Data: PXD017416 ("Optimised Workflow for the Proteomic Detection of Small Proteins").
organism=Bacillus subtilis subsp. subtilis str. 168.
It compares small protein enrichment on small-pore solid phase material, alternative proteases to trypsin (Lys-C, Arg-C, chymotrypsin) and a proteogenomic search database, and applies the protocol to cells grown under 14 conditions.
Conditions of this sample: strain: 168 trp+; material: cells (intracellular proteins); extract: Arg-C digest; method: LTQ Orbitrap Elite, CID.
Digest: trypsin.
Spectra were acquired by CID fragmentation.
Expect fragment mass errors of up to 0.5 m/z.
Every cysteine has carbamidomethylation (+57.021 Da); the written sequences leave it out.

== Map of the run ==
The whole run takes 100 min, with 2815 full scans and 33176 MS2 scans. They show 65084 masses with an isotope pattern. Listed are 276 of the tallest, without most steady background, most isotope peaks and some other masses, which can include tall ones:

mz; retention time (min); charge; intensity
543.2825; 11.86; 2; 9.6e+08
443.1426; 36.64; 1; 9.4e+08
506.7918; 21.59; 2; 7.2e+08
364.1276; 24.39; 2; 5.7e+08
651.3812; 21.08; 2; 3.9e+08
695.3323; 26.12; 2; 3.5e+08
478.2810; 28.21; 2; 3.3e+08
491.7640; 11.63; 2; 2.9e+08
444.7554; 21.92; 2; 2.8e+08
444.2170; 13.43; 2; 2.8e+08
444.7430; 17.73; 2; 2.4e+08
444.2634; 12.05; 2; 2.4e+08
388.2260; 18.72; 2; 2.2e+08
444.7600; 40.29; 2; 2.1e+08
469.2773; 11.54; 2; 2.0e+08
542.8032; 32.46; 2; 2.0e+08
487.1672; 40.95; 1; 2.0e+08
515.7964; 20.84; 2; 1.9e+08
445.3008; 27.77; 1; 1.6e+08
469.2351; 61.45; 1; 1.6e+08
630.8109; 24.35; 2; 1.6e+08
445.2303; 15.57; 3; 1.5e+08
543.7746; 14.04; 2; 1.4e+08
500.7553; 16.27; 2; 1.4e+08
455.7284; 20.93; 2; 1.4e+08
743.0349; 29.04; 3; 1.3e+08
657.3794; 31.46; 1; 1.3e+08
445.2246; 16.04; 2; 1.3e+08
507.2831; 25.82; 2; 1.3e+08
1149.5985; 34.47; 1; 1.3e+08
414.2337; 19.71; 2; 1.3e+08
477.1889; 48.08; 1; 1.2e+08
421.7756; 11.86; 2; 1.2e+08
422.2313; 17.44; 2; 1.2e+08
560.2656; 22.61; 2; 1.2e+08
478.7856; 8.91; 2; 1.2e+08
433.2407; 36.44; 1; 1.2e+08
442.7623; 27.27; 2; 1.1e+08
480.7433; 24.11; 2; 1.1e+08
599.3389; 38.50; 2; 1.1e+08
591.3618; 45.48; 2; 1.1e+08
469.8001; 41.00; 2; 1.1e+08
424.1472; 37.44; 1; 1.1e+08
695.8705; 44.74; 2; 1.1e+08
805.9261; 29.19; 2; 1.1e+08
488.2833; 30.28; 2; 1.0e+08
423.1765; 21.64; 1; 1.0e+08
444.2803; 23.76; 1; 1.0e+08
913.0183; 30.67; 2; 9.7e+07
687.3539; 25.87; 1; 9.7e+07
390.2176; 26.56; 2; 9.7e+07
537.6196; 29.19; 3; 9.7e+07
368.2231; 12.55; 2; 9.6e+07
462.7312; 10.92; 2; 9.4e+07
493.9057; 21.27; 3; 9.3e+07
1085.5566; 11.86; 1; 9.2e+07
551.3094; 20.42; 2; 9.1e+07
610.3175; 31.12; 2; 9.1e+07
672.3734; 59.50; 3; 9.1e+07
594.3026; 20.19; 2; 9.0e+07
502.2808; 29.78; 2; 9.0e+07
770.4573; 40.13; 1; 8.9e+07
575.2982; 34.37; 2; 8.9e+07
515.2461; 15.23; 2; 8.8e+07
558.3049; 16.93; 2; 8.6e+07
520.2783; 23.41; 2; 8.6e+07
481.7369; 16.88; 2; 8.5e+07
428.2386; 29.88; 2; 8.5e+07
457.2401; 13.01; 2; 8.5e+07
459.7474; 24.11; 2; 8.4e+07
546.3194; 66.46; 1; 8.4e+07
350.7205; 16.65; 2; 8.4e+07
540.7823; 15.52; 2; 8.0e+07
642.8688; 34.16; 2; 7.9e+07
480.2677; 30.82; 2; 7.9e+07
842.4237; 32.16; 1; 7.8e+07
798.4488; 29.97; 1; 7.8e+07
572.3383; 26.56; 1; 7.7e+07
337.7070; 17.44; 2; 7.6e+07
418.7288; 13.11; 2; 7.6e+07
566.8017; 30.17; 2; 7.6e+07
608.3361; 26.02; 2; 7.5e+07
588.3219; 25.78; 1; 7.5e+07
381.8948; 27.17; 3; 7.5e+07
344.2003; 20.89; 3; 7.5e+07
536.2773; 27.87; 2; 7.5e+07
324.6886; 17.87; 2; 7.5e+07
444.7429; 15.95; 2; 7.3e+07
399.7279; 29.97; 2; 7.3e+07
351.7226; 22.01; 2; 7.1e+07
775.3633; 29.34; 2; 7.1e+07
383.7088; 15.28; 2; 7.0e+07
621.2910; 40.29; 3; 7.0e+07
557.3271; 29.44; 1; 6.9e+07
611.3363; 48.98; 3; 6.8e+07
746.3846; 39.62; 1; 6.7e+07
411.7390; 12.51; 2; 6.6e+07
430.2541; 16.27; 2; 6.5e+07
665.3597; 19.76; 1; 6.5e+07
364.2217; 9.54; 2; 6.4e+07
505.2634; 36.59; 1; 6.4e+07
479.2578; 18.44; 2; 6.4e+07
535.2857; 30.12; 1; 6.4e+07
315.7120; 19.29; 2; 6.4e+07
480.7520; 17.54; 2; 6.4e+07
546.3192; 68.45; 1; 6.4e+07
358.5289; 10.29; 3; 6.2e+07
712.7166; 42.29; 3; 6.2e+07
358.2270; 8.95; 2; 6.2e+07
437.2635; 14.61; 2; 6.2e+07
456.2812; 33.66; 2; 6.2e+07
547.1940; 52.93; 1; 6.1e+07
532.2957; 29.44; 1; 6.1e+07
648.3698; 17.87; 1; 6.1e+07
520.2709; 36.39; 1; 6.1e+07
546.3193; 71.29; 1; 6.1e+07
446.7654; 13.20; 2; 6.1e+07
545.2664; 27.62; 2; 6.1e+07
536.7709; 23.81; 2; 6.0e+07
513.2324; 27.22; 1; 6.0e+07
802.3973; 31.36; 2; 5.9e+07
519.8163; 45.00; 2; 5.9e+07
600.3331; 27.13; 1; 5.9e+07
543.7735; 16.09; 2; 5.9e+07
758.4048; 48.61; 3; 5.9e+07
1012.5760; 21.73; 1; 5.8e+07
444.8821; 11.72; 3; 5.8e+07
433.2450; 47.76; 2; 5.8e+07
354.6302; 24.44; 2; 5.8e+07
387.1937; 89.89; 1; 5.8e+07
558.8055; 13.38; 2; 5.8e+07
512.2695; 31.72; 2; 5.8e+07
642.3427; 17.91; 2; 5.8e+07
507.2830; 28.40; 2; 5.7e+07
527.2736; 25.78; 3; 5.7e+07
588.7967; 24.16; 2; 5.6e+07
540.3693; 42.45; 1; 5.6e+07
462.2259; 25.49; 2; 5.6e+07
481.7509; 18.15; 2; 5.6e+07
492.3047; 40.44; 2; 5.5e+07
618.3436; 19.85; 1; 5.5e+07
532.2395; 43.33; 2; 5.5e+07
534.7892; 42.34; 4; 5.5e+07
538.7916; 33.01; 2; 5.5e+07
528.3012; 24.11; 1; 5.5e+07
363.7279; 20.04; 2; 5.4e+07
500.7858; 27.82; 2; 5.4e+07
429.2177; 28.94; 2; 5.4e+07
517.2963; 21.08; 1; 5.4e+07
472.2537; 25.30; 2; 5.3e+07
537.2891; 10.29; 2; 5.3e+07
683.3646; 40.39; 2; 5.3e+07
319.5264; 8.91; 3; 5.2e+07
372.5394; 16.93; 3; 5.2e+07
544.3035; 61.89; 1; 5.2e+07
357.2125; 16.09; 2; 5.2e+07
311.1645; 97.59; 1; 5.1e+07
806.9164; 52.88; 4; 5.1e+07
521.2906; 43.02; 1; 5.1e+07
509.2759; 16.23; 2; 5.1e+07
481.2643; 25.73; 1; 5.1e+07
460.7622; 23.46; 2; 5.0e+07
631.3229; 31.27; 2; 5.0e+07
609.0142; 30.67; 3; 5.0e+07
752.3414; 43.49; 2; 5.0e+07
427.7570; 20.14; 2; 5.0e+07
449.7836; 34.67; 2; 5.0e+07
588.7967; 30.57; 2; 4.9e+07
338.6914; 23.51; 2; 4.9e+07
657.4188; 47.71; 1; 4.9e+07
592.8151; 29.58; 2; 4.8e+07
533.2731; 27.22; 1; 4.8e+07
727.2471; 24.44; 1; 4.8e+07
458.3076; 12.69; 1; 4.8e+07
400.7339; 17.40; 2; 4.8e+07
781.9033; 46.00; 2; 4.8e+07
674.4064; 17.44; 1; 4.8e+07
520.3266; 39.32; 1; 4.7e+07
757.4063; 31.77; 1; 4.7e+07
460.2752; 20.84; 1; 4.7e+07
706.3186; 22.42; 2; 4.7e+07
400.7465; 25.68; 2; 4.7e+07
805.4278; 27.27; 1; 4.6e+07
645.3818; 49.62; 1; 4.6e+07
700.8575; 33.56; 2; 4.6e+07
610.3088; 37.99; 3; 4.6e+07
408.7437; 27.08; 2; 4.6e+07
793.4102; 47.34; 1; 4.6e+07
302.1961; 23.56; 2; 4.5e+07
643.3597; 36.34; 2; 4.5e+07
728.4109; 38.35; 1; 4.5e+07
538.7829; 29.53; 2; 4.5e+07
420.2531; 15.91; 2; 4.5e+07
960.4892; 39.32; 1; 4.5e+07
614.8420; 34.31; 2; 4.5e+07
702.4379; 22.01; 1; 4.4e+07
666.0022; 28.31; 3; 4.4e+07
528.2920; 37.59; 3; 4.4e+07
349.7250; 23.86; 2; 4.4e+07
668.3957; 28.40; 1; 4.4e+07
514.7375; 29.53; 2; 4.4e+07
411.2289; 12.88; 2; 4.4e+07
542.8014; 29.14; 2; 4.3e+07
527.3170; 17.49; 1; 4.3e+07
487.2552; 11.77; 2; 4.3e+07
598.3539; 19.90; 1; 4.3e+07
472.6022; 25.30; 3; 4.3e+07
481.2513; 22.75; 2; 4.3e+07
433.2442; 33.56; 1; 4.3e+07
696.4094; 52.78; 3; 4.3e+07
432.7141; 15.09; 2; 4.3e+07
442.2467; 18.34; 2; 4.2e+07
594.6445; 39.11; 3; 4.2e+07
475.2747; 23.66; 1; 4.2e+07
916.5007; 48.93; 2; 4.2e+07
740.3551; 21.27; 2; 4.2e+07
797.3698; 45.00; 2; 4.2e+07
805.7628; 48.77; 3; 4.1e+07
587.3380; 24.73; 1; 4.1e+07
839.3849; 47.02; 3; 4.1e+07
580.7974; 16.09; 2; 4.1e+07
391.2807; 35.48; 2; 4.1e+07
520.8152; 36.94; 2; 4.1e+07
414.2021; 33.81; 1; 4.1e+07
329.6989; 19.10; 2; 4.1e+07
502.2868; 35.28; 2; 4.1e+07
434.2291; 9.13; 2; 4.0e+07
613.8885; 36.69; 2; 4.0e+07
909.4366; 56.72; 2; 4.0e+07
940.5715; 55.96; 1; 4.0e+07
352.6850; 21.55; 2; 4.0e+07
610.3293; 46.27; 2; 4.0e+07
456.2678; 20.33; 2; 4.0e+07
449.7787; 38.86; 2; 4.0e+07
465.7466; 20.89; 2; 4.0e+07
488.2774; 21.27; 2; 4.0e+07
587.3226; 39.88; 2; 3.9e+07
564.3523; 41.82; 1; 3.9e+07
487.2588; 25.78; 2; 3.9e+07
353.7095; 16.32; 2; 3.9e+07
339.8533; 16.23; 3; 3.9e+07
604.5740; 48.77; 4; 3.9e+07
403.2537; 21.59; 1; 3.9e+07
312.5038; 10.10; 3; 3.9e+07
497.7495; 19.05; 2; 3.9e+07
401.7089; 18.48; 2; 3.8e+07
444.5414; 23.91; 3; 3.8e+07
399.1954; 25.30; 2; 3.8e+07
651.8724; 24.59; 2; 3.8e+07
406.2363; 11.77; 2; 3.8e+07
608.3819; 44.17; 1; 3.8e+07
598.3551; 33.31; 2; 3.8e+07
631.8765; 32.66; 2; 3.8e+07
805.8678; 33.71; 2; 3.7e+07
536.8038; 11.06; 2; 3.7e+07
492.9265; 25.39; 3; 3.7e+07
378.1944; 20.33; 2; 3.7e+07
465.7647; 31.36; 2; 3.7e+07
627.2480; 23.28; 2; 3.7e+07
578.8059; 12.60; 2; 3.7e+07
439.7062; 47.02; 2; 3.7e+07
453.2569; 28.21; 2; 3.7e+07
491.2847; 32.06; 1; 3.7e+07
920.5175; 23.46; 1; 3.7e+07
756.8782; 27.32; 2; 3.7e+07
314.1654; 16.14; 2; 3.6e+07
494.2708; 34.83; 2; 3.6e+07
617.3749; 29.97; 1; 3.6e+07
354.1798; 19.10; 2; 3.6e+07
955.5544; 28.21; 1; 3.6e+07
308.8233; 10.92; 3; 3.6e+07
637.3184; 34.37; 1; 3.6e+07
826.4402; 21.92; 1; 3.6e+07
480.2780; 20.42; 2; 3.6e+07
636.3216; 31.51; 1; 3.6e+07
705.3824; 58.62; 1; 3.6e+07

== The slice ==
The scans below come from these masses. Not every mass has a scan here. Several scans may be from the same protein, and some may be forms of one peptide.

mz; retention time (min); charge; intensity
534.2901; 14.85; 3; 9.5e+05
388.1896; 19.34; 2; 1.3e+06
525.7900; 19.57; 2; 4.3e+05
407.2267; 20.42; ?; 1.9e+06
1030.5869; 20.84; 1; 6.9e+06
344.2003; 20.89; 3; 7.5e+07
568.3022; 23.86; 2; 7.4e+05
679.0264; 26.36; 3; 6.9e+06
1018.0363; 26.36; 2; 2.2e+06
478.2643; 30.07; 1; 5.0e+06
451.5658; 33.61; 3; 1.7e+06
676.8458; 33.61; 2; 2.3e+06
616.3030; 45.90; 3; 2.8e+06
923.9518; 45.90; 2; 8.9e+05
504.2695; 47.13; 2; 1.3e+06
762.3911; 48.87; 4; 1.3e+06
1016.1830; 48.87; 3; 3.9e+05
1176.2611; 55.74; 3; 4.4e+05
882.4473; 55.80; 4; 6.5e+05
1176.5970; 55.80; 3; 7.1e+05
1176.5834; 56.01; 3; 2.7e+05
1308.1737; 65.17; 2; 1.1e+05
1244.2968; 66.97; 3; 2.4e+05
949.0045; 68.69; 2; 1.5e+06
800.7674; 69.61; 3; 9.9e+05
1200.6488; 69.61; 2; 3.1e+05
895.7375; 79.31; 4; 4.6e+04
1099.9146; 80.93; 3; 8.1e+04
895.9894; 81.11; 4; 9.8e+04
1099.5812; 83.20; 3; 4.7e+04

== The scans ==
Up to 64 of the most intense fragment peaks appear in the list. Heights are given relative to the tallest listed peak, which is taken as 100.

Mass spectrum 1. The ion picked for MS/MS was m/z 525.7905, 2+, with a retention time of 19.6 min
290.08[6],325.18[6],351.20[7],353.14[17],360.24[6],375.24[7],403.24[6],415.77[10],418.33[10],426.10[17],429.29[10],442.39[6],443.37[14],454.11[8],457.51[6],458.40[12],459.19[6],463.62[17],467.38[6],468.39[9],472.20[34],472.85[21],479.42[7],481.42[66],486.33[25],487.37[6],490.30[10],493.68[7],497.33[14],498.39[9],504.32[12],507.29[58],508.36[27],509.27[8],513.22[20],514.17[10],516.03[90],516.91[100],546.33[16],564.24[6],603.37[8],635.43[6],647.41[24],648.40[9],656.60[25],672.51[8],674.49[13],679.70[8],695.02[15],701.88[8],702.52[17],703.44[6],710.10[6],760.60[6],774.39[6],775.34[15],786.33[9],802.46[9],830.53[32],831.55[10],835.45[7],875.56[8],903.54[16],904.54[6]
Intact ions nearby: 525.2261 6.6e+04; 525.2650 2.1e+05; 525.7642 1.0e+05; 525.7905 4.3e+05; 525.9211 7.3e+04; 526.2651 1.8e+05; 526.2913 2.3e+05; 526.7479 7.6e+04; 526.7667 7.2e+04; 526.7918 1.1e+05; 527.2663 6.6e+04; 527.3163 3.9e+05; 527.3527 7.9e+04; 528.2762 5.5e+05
Peak labels: none made
Putative peptide: none found

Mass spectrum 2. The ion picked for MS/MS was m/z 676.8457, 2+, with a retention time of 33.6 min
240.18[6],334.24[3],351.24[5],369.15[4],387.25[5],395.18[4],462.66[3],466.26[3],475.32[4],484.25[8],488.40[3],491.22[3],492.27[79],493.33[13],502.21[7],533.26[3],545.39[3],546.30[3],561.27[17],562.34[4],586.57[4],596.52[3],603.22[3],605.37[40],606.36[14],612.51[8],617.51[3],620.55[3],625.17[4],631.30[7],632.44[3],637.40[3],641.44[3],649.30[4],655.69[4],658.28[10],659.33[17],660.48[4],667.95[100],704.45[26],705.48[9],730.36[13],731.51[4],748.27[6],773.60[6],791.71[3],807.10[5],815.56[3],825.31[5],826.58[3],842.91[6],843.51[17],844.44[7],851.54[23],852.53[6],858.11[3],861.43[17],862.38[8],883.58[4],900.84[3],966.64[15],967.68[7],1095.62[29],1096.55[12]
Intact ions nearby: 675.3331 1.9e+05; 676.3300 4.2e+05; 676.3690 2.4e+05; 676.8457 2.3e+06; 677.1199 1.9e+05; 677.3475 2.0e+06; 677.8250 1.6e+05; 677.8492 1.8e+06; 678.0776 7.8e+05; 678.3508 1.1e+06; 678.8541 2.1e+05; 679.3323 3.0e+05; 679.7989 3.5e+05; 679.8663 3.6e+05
Peak labels:
mz,ion
395.18,y3 +GYR
492.27,y4 +P
605.37,y5 +L
704.45,y6 +V
851.54,y7 +F
966.64,y8 +D
1095.62,y9 +E
387.25,b3 +EKE
502.21,b4 +D
649.30,b5 +F
861.43,b7 +VL
240.18,b2-H2O
369.15,b3-H2O
484.25,b4-H2O
631.30,b5-H2O
730.36,b6-H2O
843.51,b7-H2O
667.95,precursor-H2O++
493.33,y4 isotope
606.36,y5 isotope
632.44,b5-H2O isotope
705.48,y6 isotope
731.51,b6-H2O isotope
852.53,y7 isotope
862.38,b7 isotope
967.68,y8 isotope
1096.55,y9 isotope
Putative peptide: EKEDFVLPGYR
Match probability: 99%

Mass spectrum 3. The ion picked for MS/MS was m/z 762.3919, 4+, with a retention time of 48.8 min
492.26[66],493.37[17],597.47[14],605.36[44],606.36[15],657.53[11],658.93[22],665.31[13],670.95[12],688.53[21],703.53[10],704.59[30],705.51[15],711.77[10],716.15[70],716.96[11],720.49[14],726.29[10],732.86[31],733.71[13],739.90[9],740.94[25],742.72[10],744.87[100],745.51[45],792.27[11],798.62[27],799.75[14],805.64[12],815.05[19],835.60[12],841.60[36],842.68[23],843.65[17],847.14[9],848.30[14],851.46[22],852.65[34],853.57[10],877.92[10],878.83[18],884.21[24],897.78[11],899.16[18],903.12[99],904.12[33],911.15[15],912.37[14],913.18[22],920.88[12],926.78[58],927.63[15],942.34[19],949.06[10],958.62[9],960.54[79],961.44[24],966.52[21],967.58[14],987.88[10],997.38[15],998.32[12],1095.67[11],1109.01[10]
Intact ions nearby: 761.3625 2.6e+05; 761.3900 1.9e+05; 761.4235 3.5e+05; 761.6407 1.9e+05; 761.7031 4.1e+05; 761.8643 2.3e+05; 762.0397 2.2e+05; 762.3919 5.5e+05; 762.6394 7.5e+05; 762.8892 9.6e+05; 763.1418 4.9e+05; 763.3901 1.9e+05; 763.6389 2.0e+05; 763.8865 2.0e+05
Compared with scan 2, this peptide measures about 1693.86 Da heavier. Recurring here: scan 2's y4, y5, y7, y8 and y9.
Peak labels:
mz,ion
492.26,y4
605.36,y5 +L
851.46,y7 +FV
966.52,y8 +D
1095.67,y9 +E
911.15,y15++
745.51,y19+++
903.12,y24+++
926.78,y25+++ +A
960.54,y26+++ +T
726.29,b8
732.86,b21+++
852.65,b24+++ +FVL
493.37,y4 isotope
606.36,y5 isotope
967.58,y8 isotope
Putative peptide: APTAGQEASQIATHFALEKEDFVLPGYR
Match probability: 99%

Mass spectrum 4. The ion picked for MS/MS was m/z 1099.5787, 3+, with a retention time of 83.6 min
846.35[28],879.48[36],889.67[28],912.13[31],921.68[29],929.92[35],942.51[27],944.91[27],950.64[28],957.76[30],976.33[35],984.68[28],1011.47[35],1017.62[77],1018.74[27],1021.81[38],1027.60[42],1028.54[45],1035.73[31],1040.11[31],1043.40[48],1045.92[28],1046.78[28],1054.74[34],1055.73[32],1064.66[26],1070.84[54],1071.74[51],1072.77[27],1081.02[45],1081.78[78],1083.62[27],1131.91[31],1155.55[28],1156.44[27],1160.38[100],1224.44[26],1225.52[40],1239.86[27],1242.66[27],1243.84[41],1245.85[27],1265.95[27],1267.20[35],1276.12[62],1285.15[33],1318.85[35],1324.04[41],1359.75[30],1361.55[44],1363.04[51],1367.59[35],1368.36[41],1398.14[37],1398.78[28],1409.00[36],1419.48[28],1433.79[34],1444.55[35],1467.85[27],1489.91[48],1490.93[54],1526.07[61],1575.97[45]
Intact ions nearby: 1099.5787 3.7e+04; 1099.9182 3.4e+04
Peak labels:
mz,ion
957.76,y10
1070.84,y11 +I
1489.91,y15
1027.60,y20++
1433.79,y28++
1043.40,b10
1285.15,b24++
1398.78,b27++ +AGV
1490.93,b29++ +AL
1575.97,b31++ +GL
Putative peptide: GNQMPDDVN[Deamidated]ALSPQIIIGAQYIQTAGVALGLK
Match probability: 15%
Other possibilities: GNQMPDDVNALSPQ[Deamidated]IIIGAQYIQTAGVALGLK, 15%; GNQMPDDVNALSPQIIIGAQ[Deamidated]YIQTAGVALGLK, 10%; GNQMPDDVNALSPQIIIGAQ[Deamidated]YIQTAGVALGIK, 10%; something else, 50%

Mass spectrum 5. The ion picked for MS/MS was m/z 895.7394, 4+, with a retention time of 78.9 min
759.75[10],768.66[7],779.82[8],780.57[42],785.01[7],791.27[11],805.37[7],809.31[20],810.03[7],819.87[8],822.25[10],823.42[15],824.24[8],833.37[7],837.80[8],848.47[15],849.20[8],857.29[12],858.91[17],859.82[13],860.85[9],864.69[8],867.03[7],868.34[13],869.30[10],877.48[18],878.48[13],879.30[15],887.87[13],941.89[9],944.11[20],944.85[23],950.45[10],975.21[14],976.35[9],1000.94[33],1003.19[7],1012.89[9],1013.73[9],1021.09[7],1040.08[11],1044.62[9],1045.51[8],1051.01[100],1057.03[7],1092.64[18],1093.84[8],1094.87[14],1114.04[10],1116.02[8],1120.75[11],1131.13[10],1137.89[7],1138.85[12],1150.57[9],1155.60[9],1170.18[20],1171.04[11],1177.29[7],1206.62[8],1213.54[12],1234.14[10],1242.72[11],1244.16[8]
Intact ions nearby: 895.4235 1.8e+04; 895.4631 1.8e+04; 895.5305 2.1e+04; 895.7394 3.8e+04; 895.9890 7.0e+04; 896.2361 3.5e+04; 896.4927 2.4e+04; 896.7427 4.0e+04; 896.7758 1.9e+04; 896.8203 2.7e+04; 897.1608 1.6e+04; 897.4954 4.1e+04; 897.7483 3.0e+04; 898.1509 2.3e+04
Peak labels:
mz,ion
944.11,y18++
1000.94,y19++ +I
780.57,y22+++ +PQI
1213.54,y23++ +S
1051.01,y30+++
857.29,b8
1155.60,b11 +NAL
1234.14,b23++
1170.18,b22++ or y22++
Putative peptide: GNQMPDDVNALSPQIIIGAQYIQTAGVALGLKKR
Match probability: 45%
Other possibilities: GNQMPDDVNALSPQIIIGAQYIQTAGVALGIKKR, 45%
Leucine and isoleucine cannot be told apart here.

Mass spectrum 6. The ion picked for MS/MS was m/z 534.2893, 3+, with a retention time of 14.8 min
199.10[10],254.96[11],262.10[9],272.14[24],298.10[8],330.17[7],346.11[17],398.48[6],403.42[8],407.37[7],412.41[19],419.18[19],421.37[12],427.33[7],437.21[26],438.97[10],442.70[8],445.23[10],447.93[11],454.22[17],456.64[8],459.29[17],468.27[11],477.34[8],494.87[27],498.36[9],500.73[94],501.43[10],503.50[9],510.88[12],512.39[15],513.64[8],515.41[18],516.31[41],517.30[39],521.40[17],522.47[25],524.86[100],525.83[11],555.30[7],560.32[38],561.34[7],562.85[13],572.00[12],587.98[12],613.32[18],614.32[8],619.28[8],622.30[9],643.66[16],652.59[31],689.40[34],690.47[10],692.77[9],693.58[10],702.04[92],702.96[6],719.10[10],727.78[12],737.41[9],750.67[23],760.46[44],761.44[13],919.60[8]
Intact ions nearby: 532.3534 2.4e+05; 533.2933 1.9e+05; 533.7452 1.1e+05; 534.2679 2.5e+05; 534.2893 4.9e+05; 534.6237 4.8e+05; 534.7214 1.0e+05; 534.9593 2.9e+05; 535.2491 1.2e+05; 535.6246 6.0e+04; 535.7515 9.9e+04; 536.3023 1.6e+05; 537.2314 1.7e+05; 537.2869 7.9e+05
Peak labels:
mz,ion
346.11,y3 +AQK
459.29,y4 +I
560.32,y5 +T
689.40,y6 +E
760.46,y7 +A
587.98,y11++
652.59,y12++ +E
702.04,y13++ +V
750.67,y14++ +P
500.73,y14+++
199.10,b2 +TP
298.10,b3 +V
427.33,b4 +E
555.30,b5 +K
421.37,b8++ +QSA
456.64,b9++ +A
521.40,b10++ +E
572.00,b11++ +T
727.78,b14++ +IAQ
407.37,y8-H2O++
412.41,b8-H2O++
512.39,b10-H2O++
562.85,b11-H2O++
619.28,b12-H2O++
561.34,y5 isotope
690.47,y6 isotope
761.44,y7 isotope
Putative peptide: TPVEKQSAAETIAQK
Match probability: 99%

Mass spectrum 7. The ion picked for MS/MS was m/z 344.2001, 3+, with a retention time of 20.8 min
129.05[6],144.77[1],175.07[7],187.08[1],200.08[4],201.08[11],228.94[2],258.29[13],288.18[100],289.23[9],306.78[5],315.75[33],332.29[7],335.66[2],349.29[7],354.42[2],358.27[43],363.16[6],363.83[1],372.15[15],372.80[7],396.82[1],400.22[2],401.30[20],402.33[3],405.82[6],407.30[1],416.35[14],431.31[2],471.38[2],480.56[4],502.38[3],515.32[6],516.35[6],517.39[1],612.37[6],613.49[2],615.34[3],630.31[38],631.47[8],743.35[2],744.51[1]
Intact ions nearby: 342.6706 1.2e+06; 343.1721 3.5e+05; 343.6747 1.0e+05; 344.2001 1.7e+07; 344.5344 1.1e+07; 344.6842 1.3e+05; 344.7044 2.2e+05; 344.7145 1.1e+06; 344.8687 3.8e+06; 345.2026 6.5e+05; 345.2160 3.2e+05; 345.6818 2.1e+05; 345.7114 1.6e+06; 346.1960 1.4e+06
Peak labels:
mz,ion
175.07,y1 +R
288.18,y2 +I
401.30,y3 +L
630.31,b6
743.35,b7 +L
372.15,b7++
363.16,b7-H2O++
631.47,b6 isotope
744.51,b7 isotope
Putative peptide: ESGKDLLIR
Match probability: 85%
Other possibilities: SISLNRQGR, 10%
Different peptides fit this precursor.

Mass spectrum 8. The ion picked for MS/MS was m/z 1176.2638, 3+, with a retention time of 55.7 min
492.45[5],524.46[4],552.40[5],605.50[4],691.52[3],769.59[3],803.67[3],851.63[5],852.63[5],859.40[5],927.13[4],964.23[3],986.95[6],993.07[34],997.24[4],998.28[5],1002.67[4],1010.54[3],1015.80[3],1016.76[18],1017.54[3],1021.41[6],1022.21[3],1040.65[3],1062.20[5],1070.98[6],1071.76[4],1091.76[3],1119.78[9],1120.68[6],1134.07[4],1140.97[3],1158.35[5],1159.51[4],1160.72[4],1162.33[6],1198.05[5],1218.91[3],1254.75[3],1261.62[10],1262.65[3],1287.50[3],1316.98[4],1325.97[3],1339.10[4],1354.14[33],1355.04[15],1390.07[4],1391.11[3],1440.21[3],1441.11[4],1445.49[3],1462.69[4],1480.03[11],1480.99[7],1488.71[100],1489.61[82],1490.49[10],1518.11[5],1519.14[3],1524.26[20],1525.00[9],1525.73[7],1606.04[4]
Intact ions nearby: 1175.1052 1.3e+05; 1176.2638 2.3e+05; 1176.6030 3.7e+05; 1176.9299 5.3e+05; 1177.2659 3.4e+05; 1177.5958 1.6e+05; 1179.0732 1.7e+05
Compared with scan 3, the neutral mass is about 480.23 Da heavier. Recurring here: that scan's y4, y5 and y7.
Peak labels:
mz,ion
492.45,y4
605.50,y5 +L
851.63,y7 +FV
997.24,y17++
1261.62,y22++
1354.14,y24++ +GQ
1488.71,y27++ +PTA
1524.26,y28++ +A
1119.78,y30+++ +FY
552.40,b5
Putative peptide: LGFYAPTAGQEASQIATHFALEKEDFVLPGYR
Match probability: 90%

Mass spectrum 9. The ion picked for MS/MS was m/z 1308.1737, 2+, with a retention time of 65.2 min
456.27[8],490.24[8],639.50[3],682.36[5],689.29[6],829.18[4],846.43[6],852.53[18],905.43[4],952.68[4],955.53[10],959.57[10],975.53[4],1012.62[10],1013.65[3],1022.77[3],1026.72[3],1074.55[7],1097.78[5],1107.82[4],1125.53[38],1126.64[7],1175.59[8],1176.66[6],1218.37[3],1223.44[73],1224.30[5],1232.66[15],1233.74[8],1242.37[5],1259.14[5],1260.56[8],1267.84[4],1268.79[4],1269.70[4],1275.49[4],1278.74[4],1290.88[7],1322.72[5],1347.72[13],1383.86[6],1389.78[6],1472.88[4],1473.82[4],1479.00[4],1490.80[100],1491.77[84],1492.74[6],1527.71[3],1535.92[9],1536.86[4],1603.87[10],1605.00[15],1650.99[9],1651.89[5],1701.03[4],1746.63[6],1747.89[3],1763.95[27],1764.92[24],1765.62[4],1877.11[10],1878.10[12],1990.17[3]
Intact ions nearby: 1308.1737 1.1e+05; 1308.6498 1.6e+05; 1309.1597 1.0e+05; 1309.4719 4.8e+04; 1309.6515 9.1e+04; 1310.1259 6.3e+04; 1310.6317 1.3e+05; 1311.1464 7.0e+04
Peak labels:
mz,ion
689.29,y7
852.53,y8 +Y
1022.77,y10 +AV
1232.66,y12 +PL
1347.72,y13 +D
1479.00,y14 +M
1535.92,y15 +G
1650.99,y16 +D
1223.44,y25++
639.50,b8
1383.86,b15
1763.95,b19
1233.74,y12 isotope
1536.86,y15 isotope
1651.89,y16 isotope
1764.92,b19 isotope
Putative peptide: AVAAGIVGVQVDGMDPLAVYAATAEAR
Match probability: 90%

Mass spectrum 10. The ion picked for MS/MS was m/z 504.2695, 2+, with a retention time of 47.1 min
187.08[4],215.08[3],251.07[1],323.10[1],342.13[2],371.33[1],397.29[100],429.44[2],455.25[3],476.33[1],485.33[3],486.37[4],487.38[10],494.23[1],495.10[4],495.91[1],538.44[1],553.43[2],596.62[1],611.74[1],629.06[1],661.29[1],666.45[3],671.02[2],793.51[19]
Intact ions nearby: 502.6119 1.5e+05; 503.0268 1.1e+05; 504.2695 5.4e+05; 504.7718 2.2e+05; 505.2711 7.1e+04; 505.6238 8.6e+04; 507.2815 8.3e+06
Peak labels:
mz,ion
455.25,y3 +IWH
793.51,y6 +PQL
397.29,y6++
215.08,b2 +DV
666.45,b6
187.08,a2
Putative peptide: DVPQLIWH
Match probability: 65%
Other possibilities: something else, 35%

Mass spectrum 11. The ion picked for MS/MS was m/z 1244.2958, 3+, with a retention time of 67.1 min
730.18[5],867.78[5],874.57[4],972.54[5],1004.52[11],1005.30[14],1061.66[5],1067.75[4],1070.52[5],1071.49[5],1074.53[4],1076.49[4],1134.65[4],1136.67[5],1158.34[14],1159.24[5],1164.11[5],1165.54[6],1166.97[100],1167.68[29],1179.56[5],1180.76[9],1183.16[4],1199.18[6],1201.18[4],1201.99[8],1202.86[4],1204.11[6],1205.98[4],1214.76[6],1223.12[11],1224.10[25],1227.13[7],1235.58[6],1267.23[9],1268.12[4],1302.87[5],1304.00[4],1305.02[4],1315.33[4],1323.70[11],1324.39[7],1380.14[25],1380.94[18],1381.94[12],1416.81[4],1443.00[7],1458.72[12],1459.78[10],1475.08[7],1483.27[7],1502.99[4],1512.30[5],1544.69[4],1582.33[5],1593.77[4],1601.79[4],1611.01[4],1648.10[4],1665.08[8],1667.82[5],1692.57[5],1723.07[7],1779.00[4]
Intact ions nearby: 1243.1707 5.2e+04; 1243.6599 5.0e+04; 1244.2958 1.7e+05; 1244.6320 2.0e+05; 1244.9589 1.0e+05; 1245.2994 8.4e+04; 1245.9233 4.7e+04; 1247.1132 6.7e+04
Peak labels:
mz,ion
1076.49,y9
1458.72,y13
1004.52,y18++
1166.97,y21++ +PN[Deamidated]I
1267.23,y23++ +SI
1323.70,y24++ +L
1380.14,y25++ +L
1544.69,y28++ +DTI
972.54,b9
1611.01,b15
1779.00,b33++
1180.76,b11-H2O
1158.34,y21-H2O++ or y21-NH3++
1459.78,y13 isotope
Putative peptide: TVEAELDTILLSIPN[Deamidated]IPHESVPVGETEDDNVEVR
Match probability: 50%
Other possibilities: TVEAELDTILLSIPNIPHESVPVGETEDDN[Deamidated]VEVR, 10%; something else, 40%
Too few site-determining ions to place the modification firmly.

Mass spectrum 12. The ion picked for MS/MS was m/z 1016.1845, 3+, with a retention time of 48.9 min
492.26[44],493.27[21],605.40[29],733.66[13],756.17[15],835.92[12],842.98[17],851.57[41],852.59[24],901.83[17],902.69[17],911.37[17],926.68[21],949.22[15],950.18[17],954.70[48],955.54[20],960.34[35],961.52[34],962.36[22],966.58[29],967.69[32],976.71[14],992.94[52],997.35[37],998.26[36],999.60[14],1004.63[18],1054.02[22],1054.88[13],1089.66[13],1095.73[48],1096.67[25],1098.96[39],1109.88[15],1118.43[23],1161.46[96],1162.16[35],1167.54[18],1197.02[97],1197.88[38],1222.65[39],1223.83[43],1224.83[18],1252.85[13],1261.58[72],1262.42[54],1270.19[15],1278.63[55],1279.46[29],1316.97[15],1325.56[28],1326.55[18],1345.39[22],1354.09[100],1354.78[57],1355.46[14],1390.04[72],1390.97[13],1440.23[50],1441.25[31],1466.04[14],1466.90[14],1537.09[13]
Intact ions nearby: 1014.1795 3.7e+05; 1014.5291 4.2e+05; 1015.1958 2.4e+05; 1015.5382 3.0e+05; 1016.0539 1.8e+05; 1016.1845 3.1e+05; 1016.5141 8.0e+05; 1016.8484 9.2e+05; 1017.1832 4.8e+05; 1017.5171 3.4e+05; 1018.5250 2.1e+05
The same neutral mass as scan 3, in a different charge state and at about the same time. Shared peaks include that scan's y4, y5, y7, y8, y9, y15++, y25+++ and y26+++.
Peak labels:
mz,ion
492.26,y4
605.40,y5 +L
851.57,y7 +FV
966.58,y8 +D
1095.73,y9 +E
1223.83,y10 +K
1466.04,y12 +LE
733.66,y12++
1537.09,y13 +A
911.37,y15++ +HF
997.35,y17++ +AT
1054.02,y18++ +I
1161.46,y20++ +SQ
1197.02,y21++ +A
1261.58,y22++ +E
1325.56,y23++ +Q
1354.09,y24++ +G
926.68,y25+++ +A
960.34,y26+++ +T
992.94,y27+++ +P
756.17,b15++
976.71,b19++
1098.96,b21++ +ED
1278.63,b24++ +FVL
1355.46,b26++ +PG
1089.66,b21-H2O++
852.59,y7 isotope
1096.67,y9 isotope
1224.83,y10 isotope
1466.90,y12 isotope
Putative peptide: APTAGQEASQIATHFALEKEDFVLPGYR
Match probability: 99%

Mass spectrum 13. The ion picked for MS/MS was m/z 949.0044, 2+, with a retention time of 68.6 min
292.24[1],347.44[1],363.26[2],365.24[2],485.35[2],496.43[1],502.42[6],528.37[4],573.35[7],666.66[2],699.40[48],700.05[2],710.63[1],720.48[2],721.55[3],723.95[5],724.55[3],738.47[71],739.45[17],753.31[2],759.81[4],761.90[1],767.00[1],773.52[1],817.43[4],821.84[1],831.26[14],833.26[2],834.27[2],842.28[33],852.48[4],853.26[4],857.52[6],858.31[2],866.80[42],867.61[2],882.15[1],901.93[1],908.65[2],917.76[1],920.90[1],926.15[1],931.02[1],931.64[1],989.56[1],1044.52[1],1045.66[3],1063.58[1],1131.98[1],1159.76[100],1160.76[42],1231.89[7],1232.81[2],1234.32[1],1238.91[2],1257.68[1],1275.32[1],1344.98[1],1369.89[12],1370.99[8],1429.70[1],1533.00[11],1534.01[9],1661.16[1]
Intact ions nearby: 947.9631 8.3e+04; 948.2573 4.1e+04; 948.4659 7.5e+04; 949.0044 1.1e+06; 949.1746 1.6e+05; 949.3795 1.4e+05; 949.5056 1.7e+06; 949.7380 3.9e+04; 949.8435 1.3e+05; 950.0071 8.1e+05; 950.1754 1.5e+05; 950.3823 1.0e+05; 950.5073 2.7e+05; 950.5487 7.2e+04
Peak labels:
mz,ion
365.24,y3 +QAF
528.37,y4 +Y
738.47,y6 +PL
908.65,y8 +GL
1045.66,y9 +H
1231.89,y10 +W
842.28,y14++
666.66,b6
852.48,b7 +W
1159.76,b10 +HGL
1369.89,b12 +PL
1533.00,b13 +Y
831.26,b14++ +Q
866.80,b15++ +A
721.55,y6-NH3
739.45,y6 isotope
1160.76,b10 isotope
1232.81,y10 isotope
1370.99,b12 isotope
1534.01,b13 isotope
Putative peptide: DVPQLIWHGLPLYQAF
Match probability: 99%

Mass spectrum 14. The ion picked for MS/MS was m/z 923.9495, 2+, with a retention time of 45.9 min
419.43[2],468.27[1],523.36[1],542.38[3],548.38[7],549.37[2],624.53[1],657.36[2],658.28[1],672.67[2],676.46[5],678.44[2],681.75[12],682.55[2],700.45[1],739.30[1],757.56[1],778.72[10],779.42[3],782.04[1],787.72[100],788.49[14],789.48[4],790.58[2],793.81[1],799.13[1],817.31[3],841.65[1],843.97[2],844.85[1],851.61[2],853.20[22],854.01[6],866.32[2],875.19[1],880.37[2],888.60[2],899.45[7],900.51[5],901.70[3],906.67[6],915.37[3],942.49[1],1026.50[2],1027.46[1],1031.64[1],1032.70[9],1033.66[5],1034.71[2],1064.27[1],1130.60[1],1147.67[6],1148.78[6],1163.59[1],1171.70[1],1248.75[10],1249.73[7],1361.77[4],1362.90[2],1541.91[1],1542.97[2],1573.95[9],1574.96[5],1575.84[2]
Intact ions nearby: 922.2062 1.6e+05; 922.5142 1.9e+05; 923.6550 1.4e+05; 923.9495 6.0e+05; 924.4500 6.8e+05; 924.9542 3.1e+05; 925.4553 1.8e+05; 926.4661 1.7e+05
Peak labels:
mz,ion
548.38,y4
676.46,y5 +K
1032.70,y8 +DQL
1147.67,y9 +D
1248.75,y10 +T
1361.77,y11 +L
681.75,y11++
1573.95,y13 +PD
787.72,y13++
853.20,y14++ +M
899.45,y7-H2O
778.72,y13-H2O++
549.37,y4 isotope
1033.66,y8 isotope
1148.78,y9 isotope
1249.73,y10 isotope
1362.90,y11 isotope
1574.96,y13 isotope
Putative peptide: AAMPDLTDDQLKELMR
Match probability: 99%

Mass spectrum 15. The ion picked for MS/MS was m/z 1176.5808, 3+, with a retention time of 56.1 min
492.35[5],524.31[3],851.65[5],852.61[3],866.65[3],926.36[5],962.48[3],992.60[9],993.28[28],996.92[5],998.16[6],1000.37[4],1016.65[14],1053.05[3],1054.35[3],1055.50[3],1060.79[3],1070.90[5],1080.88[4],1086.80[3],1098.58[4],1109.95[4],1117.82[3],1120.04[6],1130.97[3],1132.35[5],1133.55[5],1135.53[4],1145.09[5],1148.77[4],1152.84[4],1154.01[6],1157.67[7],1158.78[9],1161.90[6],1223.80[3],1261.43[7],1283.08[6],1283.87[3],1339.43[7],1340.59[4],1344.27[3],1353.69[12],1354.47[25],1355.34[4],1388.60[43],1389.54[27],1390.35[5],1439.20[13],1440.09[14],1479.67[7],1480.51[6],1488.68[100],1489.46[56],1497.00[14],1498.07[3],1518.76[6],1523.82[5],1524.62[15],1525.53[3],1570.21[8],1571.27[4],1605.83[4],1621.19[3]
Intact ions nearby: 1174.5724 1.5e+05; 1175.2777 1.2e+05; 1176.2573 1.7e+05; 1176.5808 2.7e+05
Against scan 8, the neutral mass is about 0.95 Da heavier. Shared peaks include that scan's y4, y7, y24++, y27++ and y28++.
Peak labels:
mz,ion
492.35,y4
851.65,y7 +FVL
1223.80,y10 +KED
1354.47,y24++
1440.09,y26++ +TA
1488.68,y27++ +P
993.28,y27+++
1524.62,y28++ +A
1016.65,y28+++
1605.83,y29++ +Y
1135.53,b11
1339.43,b25++
852.61,y7 isotope
Putative peptide: LGFYAPTAGQEASQ[Deamidated]IATHFALEKEDFVLPGYR
Match probability: 65%
Other possibilities: LGFYAPTAGQ[Deamidated]EASQIATHFALEKEDFVLPGYR, 5%; something else, 30%
Too few site-determining ions to place the modification firmly.

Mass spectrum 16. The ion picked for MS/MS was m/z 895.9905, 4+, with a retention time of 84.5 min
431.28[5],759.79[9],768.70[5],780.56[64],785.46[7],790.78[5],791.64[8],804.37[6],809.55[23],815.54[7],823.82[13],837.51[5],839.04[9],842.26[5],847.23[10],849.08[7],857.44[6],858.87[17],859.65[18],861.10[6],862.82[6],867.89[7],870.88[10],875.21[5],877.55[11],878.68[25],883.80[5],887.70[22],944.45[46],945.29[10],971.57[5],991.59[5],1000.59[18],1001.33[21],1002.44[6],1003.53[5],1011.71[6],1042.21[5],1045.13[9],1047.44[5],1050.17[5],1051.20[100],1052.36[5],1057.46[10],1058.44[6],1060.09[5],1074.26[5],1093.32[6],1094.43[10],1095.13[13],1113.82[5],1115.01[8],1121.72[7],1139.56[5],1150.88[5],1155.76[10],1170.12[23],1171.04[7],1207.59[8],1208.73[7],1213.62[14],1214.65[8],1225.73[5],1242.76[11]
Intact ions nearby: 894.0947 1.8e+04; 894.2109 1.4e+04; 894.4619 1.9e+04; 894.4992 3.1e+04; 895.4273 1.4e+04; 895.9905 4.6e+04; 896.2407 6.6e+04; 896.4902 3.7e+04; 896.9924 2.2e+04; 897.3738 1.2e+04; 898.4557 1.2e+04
Peak labels:
mz,ion
859.65,y16++
944.45,y18++ +IG
1001.33,y19++ +I
780.56,y22+++ +PQI
1051.20,y30+++
857.44,b8
971.57,b9 +N
1155.76,b11 +AL
768.70,y7-NH3
1242.76,b12 or y12
Putative peptide: GNQMPDDVNALSPQIIIGAQYIQ[Deamidated]TAGVALGLKKR
Match probability: 25%
Other possibilities: GNQMPDDVNALSPQIIIGAQYIQ[Deamidated]TAGVALGIKKR, 25%; GNQMPDDVNALSPQIIIGAQYIQTAGVALGLKKR selected as M+1, 25%; GNQMPDDVNALSPQIIIGAQ[Deamidated]YIQTAGVALGLKKR, 15%

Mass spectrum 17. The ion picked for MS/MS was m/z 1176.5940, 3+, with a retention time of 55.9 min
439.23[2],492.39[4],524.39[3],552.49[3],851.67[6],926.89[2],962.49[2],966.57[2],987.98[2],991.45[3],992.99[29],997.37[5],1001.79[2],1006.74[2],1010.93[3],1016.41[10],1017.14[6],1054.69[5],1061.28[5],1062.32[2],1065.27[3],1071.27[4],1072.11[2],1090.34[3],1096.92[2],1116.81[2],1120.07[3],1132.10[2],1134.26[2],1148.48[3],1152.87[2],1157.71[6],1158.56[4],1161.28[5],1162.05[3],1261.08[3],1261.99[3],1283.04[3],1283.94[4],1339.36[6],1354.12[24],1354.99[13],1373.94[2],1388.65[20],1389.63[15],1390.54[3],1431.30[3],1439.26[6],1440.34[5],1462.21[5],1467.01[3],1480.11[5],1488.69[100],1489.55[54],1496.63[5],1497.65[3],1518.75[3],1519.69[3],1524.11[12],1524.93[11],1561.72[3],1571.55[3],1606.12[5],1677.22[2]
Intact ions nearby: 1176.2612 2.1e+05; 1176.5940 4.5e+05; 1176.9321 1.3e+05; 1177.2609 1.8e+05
Against scan 8, this peptide measures about 0.99 Da heavier. Recurring here: that scan's y4, y7, y24++, y27++ and y28++.
Peak labels:
mz,ion
492.39,y4
851.67,y7 +FVL
966.57,y8 +D
1161.28,y20++
1261.08,y22++ +EA
1354.12,y24++ +GQ[Deamidated]
1488.69,y27++ +PTA
992.99,y27+++
1524.11,y28++ +A
1339.36,b25++
1462.21,b27++ +FV
Putative peptide: LGFYAPTAGQ[Deamidated]EASQIATHFALEKEDFVLPGYR
Match probability: 55%
Other possibilities: LGFYAPTAGQEASQ[Deamidated]IATHFALEKEDFVLPGYR, 25%; something else, 20%
Too few site-determining ions to place the modification firmly.

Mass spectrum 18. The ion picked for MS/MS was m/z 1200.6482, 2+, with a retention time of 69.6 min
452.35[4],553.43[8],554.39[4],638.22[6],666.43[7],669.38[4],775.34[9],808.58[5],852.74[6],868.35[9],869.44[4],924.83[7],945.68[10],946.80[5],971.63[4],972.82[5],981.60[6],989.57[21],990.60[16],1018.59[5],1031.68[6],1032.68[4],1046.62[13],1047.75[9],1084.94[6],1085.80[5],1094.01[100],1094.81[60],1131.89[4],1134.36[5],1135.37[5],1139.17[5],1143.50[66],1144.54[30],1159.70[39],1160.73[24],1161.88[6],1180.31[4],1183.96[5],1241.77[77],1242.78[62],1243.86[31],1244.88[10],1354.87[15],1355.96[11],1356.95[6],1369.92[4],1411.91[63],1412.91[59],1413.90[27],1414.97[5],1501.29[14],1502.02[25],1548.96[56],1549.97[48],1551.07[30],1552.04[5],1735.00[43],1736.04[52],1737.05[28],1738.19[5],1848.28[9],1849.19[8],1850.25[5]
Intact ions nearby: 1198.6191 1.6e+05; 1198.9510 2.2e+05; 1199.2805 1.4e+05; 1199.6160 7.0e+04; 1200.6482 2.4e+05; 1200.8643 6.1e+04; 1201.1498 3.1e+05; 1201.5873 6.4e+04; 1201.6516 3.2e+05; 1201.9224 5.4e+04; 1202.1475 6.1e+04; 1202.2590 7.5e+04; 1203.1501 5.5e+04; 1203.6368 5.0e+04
Compared with scan 13, the neutral mass is about 503.29 Da heavier. The peaks in common include that scan's b6, b7, b10 and b12. Shifted by that mass: that scan's y4 to 1031.68 (y8 here), y6 to 1241.77 (y10 here), y8 to 1411.91 (y12 here), y9 to 1548.96 (y13 here), y10 to 1735.00 (y14 here).
Peak labels:
mz,ion
669.38,y5
1031.68,y8 +YQA
1241.77,y10 +PL
1354.87,y11 +L
1411.91,y12 +G
1548.96,y13 +H
775.34,y13++
1735.00,y14 +W
868.35,y14++
924.83,y15++ +I
1094.01,y18++ +PQL
1143.50,y19++ +V
553.43,b5
666.43,b6 +I
852.74,b7 +W
989.57,b8 +H
1046.62,b9 +G
1159.70,b10 +L
1369.92,b12 +PL
1134.36,y19-H2O++
971.63,b8-H2O
1018.59,a9
990.60,b8 isotope
1032.68,y8 isotope
1047.75,b9 isotope
1160.73,b10 isotope
1242.78,y10 isotope
1355.96,y11 isotope
1412.91,y12 isotope
1549.97,y13 isotope
1736.04,y14 isotope
Putative peptide: DVPQLIWHGLPLYQAFLFSR
Match probability: 99%

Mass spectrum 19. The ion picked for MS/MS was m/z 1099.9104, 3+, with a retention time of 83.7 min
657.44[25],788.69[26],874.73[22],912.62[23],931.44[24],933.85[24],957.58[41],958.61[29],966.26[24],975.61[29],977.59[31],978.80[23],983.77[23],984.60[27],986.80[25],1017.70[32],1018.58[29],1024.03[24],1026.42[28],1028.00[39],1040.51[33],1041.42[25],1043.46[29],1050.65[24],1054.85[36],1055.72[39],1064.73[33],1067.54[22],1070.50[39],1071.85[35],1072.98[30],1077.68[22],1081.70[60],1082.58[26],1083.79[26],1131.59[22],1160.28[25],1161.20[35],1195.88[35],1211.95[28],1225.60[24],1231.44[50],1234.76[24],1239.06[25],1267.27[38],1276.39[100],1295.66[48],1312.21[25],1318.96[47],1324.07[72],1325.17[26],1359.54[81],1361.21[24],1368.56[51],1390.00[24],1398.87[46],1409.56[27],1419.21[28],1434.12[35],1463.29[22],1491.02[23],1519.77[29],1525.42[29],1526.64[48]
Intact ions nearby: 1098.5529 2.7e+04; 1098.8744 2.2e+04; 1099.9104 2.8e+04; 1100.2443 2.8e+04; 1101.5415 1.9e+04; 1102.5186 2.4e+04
Peak labels:
mz,ion
657.44,y7
957.58,y10 +QTA
1070.50,y11 +I
1028.00,y20++
1043.46,b10
1234.76,b23++
1398.87,b27++
1434.12,b28++ +A
1491.02,b29++ +L
1519.77,b30++ +G
1026.42,b10-NH3
1276.39,b24-H2O++
1225.60,b12-H2O or b23-H2O++
958.61,y10 isotope
Putative peptide: GN[Deamidated]QMPDDVNALSPQIIIGAQYIQTAGVALGLK selected as M+1
Match probability: 30%
Other possibilities: GNQ[Deamidated]MPDDVNALSPQIIIGAQ[Deamidated]YIQTAGVALGLK, 5%; GN[Deamidated]QMPDDVNALSPQIIIGAQ[Deamidated]YIQTAGVALGLK, 5%; something else, 60%

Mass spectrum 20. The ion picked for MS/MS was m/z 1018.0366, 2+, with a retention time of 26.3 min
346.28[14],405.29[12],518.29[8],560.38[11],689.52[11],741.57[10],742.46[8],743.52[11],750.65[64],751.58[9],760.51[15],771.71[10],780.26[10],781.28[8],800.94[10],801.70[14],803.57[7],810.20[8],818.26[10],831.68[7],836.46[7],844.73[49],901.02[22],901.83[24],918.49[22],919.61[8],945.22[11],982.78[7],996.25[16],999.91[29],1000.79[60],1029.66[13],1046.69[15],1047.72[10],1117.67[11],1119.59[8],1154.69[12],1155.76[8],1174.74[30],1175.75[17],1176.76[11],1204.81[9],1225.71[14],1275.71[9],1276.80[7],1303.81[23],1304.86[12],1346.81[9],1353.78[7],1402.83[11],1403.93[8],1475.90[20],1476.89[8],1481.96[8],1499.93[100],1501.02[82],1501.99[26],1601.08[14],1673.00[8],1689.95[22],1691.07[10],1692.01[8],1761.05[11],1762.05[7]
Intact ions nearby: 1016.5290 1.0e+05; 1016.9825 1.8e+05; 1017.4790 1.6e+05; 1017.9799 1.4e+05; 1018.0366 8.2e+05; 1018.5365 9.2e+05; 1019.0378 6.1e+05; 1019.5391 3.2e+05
Against scan 6, the neutral mass is about 434.21 Da heavier. The peaks in common include that scan's y3, y5, y6, y7 and y14++. Shifted by that mass, divided by the ion's charge: that scan's b14++ to 945.22 (b18++ here).
Peak labels:
mz,ion
346.28,y3 +AQK
560.38,y5 +TI
689.52,y6 +E
760.51,y7 +A
831.68,y8 +A
918.49,y9 +S
1046.69,y10 +Q
1174.74,y11 +K
1303.81,y12 +E
1402.83,y13 +V
1499.93,y14 +P
750.65,y14++
1601.08,y15 +T
800.94,y15++
844.73,y16++ +S
901.02,y17++ +I
1117.67,b10
1204.81,b11 +S
1275.71,b12 +A
1346.81,b13 +A
1475.90,b14 +E
1689.95,b16 +TI
1761.05,b17 +A
945.22,b18++ +Q
743.52,y7-NH3
1029.66,y10-NH3
1481.96,y14-H2O
741.57,y14-H2O++
518.29,b5-H2O
1673.00,b16-NH3
919.61,y9 isotope
1047.72,y10 isotope
1175.75,y11 isotope
1276.80,b12 isotope
1304.86,y12 isotope
1403.93,y13 isotope
1476.89,b14 isotope
1501.02,y14 isotope
1691.07,b16 isotope
1762.05,b17 isotope
Putative peptide: YAISTPVEKQSAAETIAQK
Match probability: 99%

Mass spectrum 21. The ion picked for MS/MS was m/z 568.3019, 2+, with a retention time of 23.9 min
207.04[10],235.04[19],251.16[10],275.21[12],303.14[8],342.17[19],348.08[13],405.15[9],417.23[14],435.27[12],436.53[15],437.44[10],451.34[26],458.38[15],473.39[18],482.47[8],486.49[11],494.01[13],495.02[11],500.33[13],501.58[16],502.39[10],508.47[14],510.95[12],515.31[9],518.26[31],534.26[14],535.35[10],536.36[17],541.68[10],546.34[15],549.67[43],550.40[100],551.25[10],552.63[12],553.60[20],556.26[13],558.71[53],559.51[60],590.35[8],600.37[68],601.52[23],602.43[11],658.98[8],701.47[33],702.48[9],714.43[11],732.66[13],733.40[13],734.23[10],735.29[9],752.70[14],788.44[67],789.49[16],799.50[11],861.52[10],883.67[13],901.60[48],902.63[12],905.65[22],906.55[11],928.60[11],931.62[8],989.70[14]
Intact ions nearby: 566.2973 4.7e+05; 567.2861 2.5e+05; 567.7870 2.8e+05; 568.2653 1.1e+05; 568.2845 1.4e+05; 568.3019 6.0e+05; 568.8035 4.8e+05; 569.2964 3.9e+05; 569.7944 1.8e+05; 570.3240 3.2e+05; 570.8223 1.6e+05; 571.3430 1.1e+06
Against scan 20, this peptide measures about 899.47 Da lighter. Moved by the same mass, divided by the ion's charge: that scan's b17 to 861.52 (b8 here), y11 to 275.21 (y2 here), y14 to 600.37 (y5 here), y15 to 701.47 (y6 here), y17++ to 451.34 (y8++ here).
Peak labels:
mz,ion
275.21,y2 +KQ
600.37,y5 +PVE
701.47,y6 +T
788.44,y7 +S
901.60,y8 +I
451.34,y8++
235.04,b2 +YA
435.27,b4 +IS
536.36,b5 +T
861.52,b8 +PVE
989.70,b9 +K
417.23,b4-H2O
518.26,b5-H2O
714.43,b7-H2O
559.51,precursor-H2O++
601.52,y5 isotope
702.48,y6 isotope
789.49,y7 isotope
902.63,y8 isotope
Putative peptide: YAISTPVEKQ
Match probability: 99%

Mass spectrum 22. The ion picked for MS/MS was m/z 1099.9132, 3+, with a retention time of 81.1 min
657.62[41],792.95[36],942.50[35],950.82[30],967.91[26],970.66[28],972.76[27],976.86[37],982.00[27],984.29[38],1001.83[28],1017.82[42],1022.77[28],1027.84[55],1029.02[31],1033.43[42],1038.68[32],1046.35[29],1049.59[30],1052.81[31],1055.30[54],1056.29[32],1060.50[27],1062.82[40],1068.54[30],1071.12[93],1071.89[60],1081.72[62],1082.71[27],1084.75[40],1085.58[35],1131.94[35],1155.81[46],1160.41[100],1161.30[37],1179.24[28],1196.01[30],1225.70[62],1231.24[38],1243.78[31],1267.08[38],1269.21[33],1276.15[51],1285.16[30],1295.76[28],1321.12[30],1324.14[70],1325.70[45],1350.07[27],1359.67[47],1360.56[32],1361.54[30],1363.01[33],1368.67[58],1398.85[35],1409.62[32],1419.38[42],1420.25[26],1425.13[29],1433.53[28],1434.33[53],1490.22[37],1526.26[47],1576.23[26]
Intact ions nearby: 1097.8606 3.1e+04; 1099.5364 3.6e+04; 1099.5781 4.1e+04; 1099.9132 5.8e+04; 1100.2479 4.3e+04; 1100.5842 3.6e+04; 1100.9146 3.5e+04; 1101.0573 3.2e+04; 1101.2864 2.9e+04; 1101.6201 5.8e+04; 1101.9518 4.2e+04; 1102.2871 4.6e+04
Peak labels:
mz,ion
657.62,y7
1027.84,y20++
1071.12,y21++ +S
1285.16,b24++
1321.12,b25++ +A
1398.85,b27++ +GV
1576.23,b31++
Putative peptide: GNQMPDDVN[Deamidated]ALSPQIIIGAQYIQTAGVALGLK selected as M+1
Match probability: 15%
Other possibilities: GNQMPDDVNALSPQIIIGAQ[Deamidated]YIQTAGVALGLK selected as M+1, 10%; something else, 75%

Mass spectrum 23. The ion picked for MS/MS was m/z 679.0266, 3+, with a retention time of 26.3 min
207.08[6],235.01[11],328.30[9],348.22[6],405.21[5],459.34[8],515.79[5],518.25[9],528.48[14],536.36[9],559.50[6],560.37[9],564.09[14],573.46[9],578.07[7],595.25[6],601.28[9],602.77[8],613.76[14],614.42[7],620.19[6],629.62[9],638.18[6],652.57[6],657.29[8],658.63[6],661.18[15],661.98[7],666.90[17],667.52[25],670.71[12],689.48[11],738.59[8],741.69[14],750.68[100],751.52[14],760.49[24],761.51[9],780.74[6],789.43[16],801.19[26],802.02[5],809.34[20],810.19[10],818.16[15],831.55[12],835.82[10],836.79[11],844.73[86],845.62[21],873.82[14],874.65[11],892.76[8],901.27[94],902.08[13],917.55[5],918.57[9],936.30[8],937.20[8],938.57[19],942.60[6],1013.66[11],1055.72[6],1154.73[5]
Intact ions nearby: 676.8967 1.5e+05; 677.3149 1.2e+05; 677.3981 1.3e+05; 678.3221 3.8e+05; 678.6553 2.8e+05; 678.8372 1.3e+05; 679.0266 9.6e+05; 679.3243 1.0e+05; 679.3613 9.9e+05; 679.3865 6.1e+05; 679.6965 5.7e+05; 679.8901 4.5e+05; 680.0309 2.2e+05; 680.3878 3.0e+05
Same neutral mass as scan 20, at another charge and at about the same time. Recurring here: that scan's y6, y7, y8, y9, y14++, y15++, y16++ and y17++.
Peak labels:
mz,ion
459.34,y4
560.37,y5 +T
689.48,y6 +E
760.49,y7 +A
831.55,y8 +A
918.57,y9 +S
652.57,y12++ +EKQ
750.68,y14++ +PV
801.19,y15++ +T
844.73,y16++ +S
901.27,y17++ +I
601.28,y17+++
235.01,b2 +YA
348.22,b3 +I
536.36,b5 +ST
559.50,b10++
602.77,b11++ +S
738.59,b14++ +AAE
328.30,y3-H2O
518.25,b5-H2O
207.08,a2
761.51,y7 isotope
Putative peptide: YAISTPVEKQSAAETIAQK
Match probability: 99%

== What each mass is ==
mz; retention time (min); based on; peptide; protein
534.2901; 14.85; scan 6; TPVEKQSAAETIAQK; pdhA
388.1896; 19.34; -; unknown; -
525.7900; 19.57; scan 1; unknown; -
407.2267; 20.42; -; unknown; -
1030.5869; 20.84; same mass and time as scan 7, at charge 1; ESGKDLLIR; -
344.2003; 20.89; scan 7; ESGKDLLIR; -
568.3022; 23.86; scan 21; YAISTPVEKQ; pdhA
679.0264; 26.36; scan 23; YAISTPVEKQSAAETIAQK; pdhA
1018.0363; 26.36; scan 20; YAISTPVEKQSAAETIAQK; pdhA
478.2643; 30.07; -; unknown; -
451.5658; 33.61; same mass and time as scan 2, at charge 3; EKEDFVLPGYR; pdhA
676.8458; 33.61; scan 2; EKEDFVLPGYR; pdhA
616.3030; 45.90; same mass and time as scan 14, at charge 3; AAMPDLTDDQLKELMR; pdhA
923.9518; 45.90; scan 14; AAMPDLTDDQLKELMR; pdhA
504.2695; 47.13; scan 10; DVPQLIWH (uncertain); pdhA, if the peptide is right
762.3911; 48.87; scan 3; APTAGQEASQIATHFALEKEDFVLPGYR; pdhA
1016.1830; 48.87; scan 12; APTAGQEASQIATHFALEKEDFVLPGYR; pdhA
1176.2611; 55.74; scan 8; LGFYAPTAGQEASQIATHFALEKEDFVLPGYR; pdhA
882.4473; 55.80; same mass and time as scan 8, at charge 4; LGFYAPTAGQEASQIATHFALEKEDFVLPGYR; pdhA
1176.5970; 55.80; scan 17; LGFYAPTAGQ[Deamidated]EASQIATHFALEKEDFVLPGYR (uncertain); pdhA, if the peptide is right
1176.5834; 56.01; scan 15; LGFYAPTAGQEASQ[Deamidated]IATHFALEKEDFVLPGYR (uncertain); pdhA, if the peptide is right
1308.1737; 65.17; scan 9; AVAAGIVGVQVDGMDPLAVYAATAEAR; pdhA
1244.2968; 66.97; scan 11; TVEAELDTILLSIPN[Deamidated]IPHESVPVGETEDDNVEVR (uncertain); serS, if the peptide is right
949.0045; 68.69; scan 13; DVPQLIWHGLPLYQAF; pdhA
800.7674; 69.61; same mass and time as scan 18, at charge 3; DVPQLIWHGLPLYQAFLFSR; pdhA
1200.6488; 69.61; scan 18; DVPQLIWHGLPLYQAFLFSR; pdhA
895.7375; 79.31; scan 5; GNQMPDDVNALSPQIIIGAQYIQTAGVALGLKKR (I or L uncertain); pdhA
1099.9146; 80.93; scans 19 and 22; GN[Deamidated]QMPDDVNALSPQIIIGAQYIQTAGVALGLK selected as M+1 (only a guess); pdhA, if the peptide is right
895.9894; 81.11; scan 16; GNQMPDDVNALSPQIIIGAQYIQ[Deamidated]TAGVALGLKKR (modification uncertain); pdhA
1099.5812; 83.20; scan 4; GNQMPDDVN[Deamidated]ALSPQIIIGAQYIQTAGVALGLK (only a guess); pdhA, if the peptide is right

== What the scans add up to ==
- Scans 2, 3, 5, 6, 8, 9, 12, 13, 14, 16, 18, 20, 21 and 23: 11 peptides of Pyruvate dehydrogenase E1 component subunit alpha (pdhA, P21881). These scans cover residues 39-54, 75-126, 131-164 and 207-252 of its 371 residues. Scans 4, 10, 15, 17, 19 and 22 may belong here too.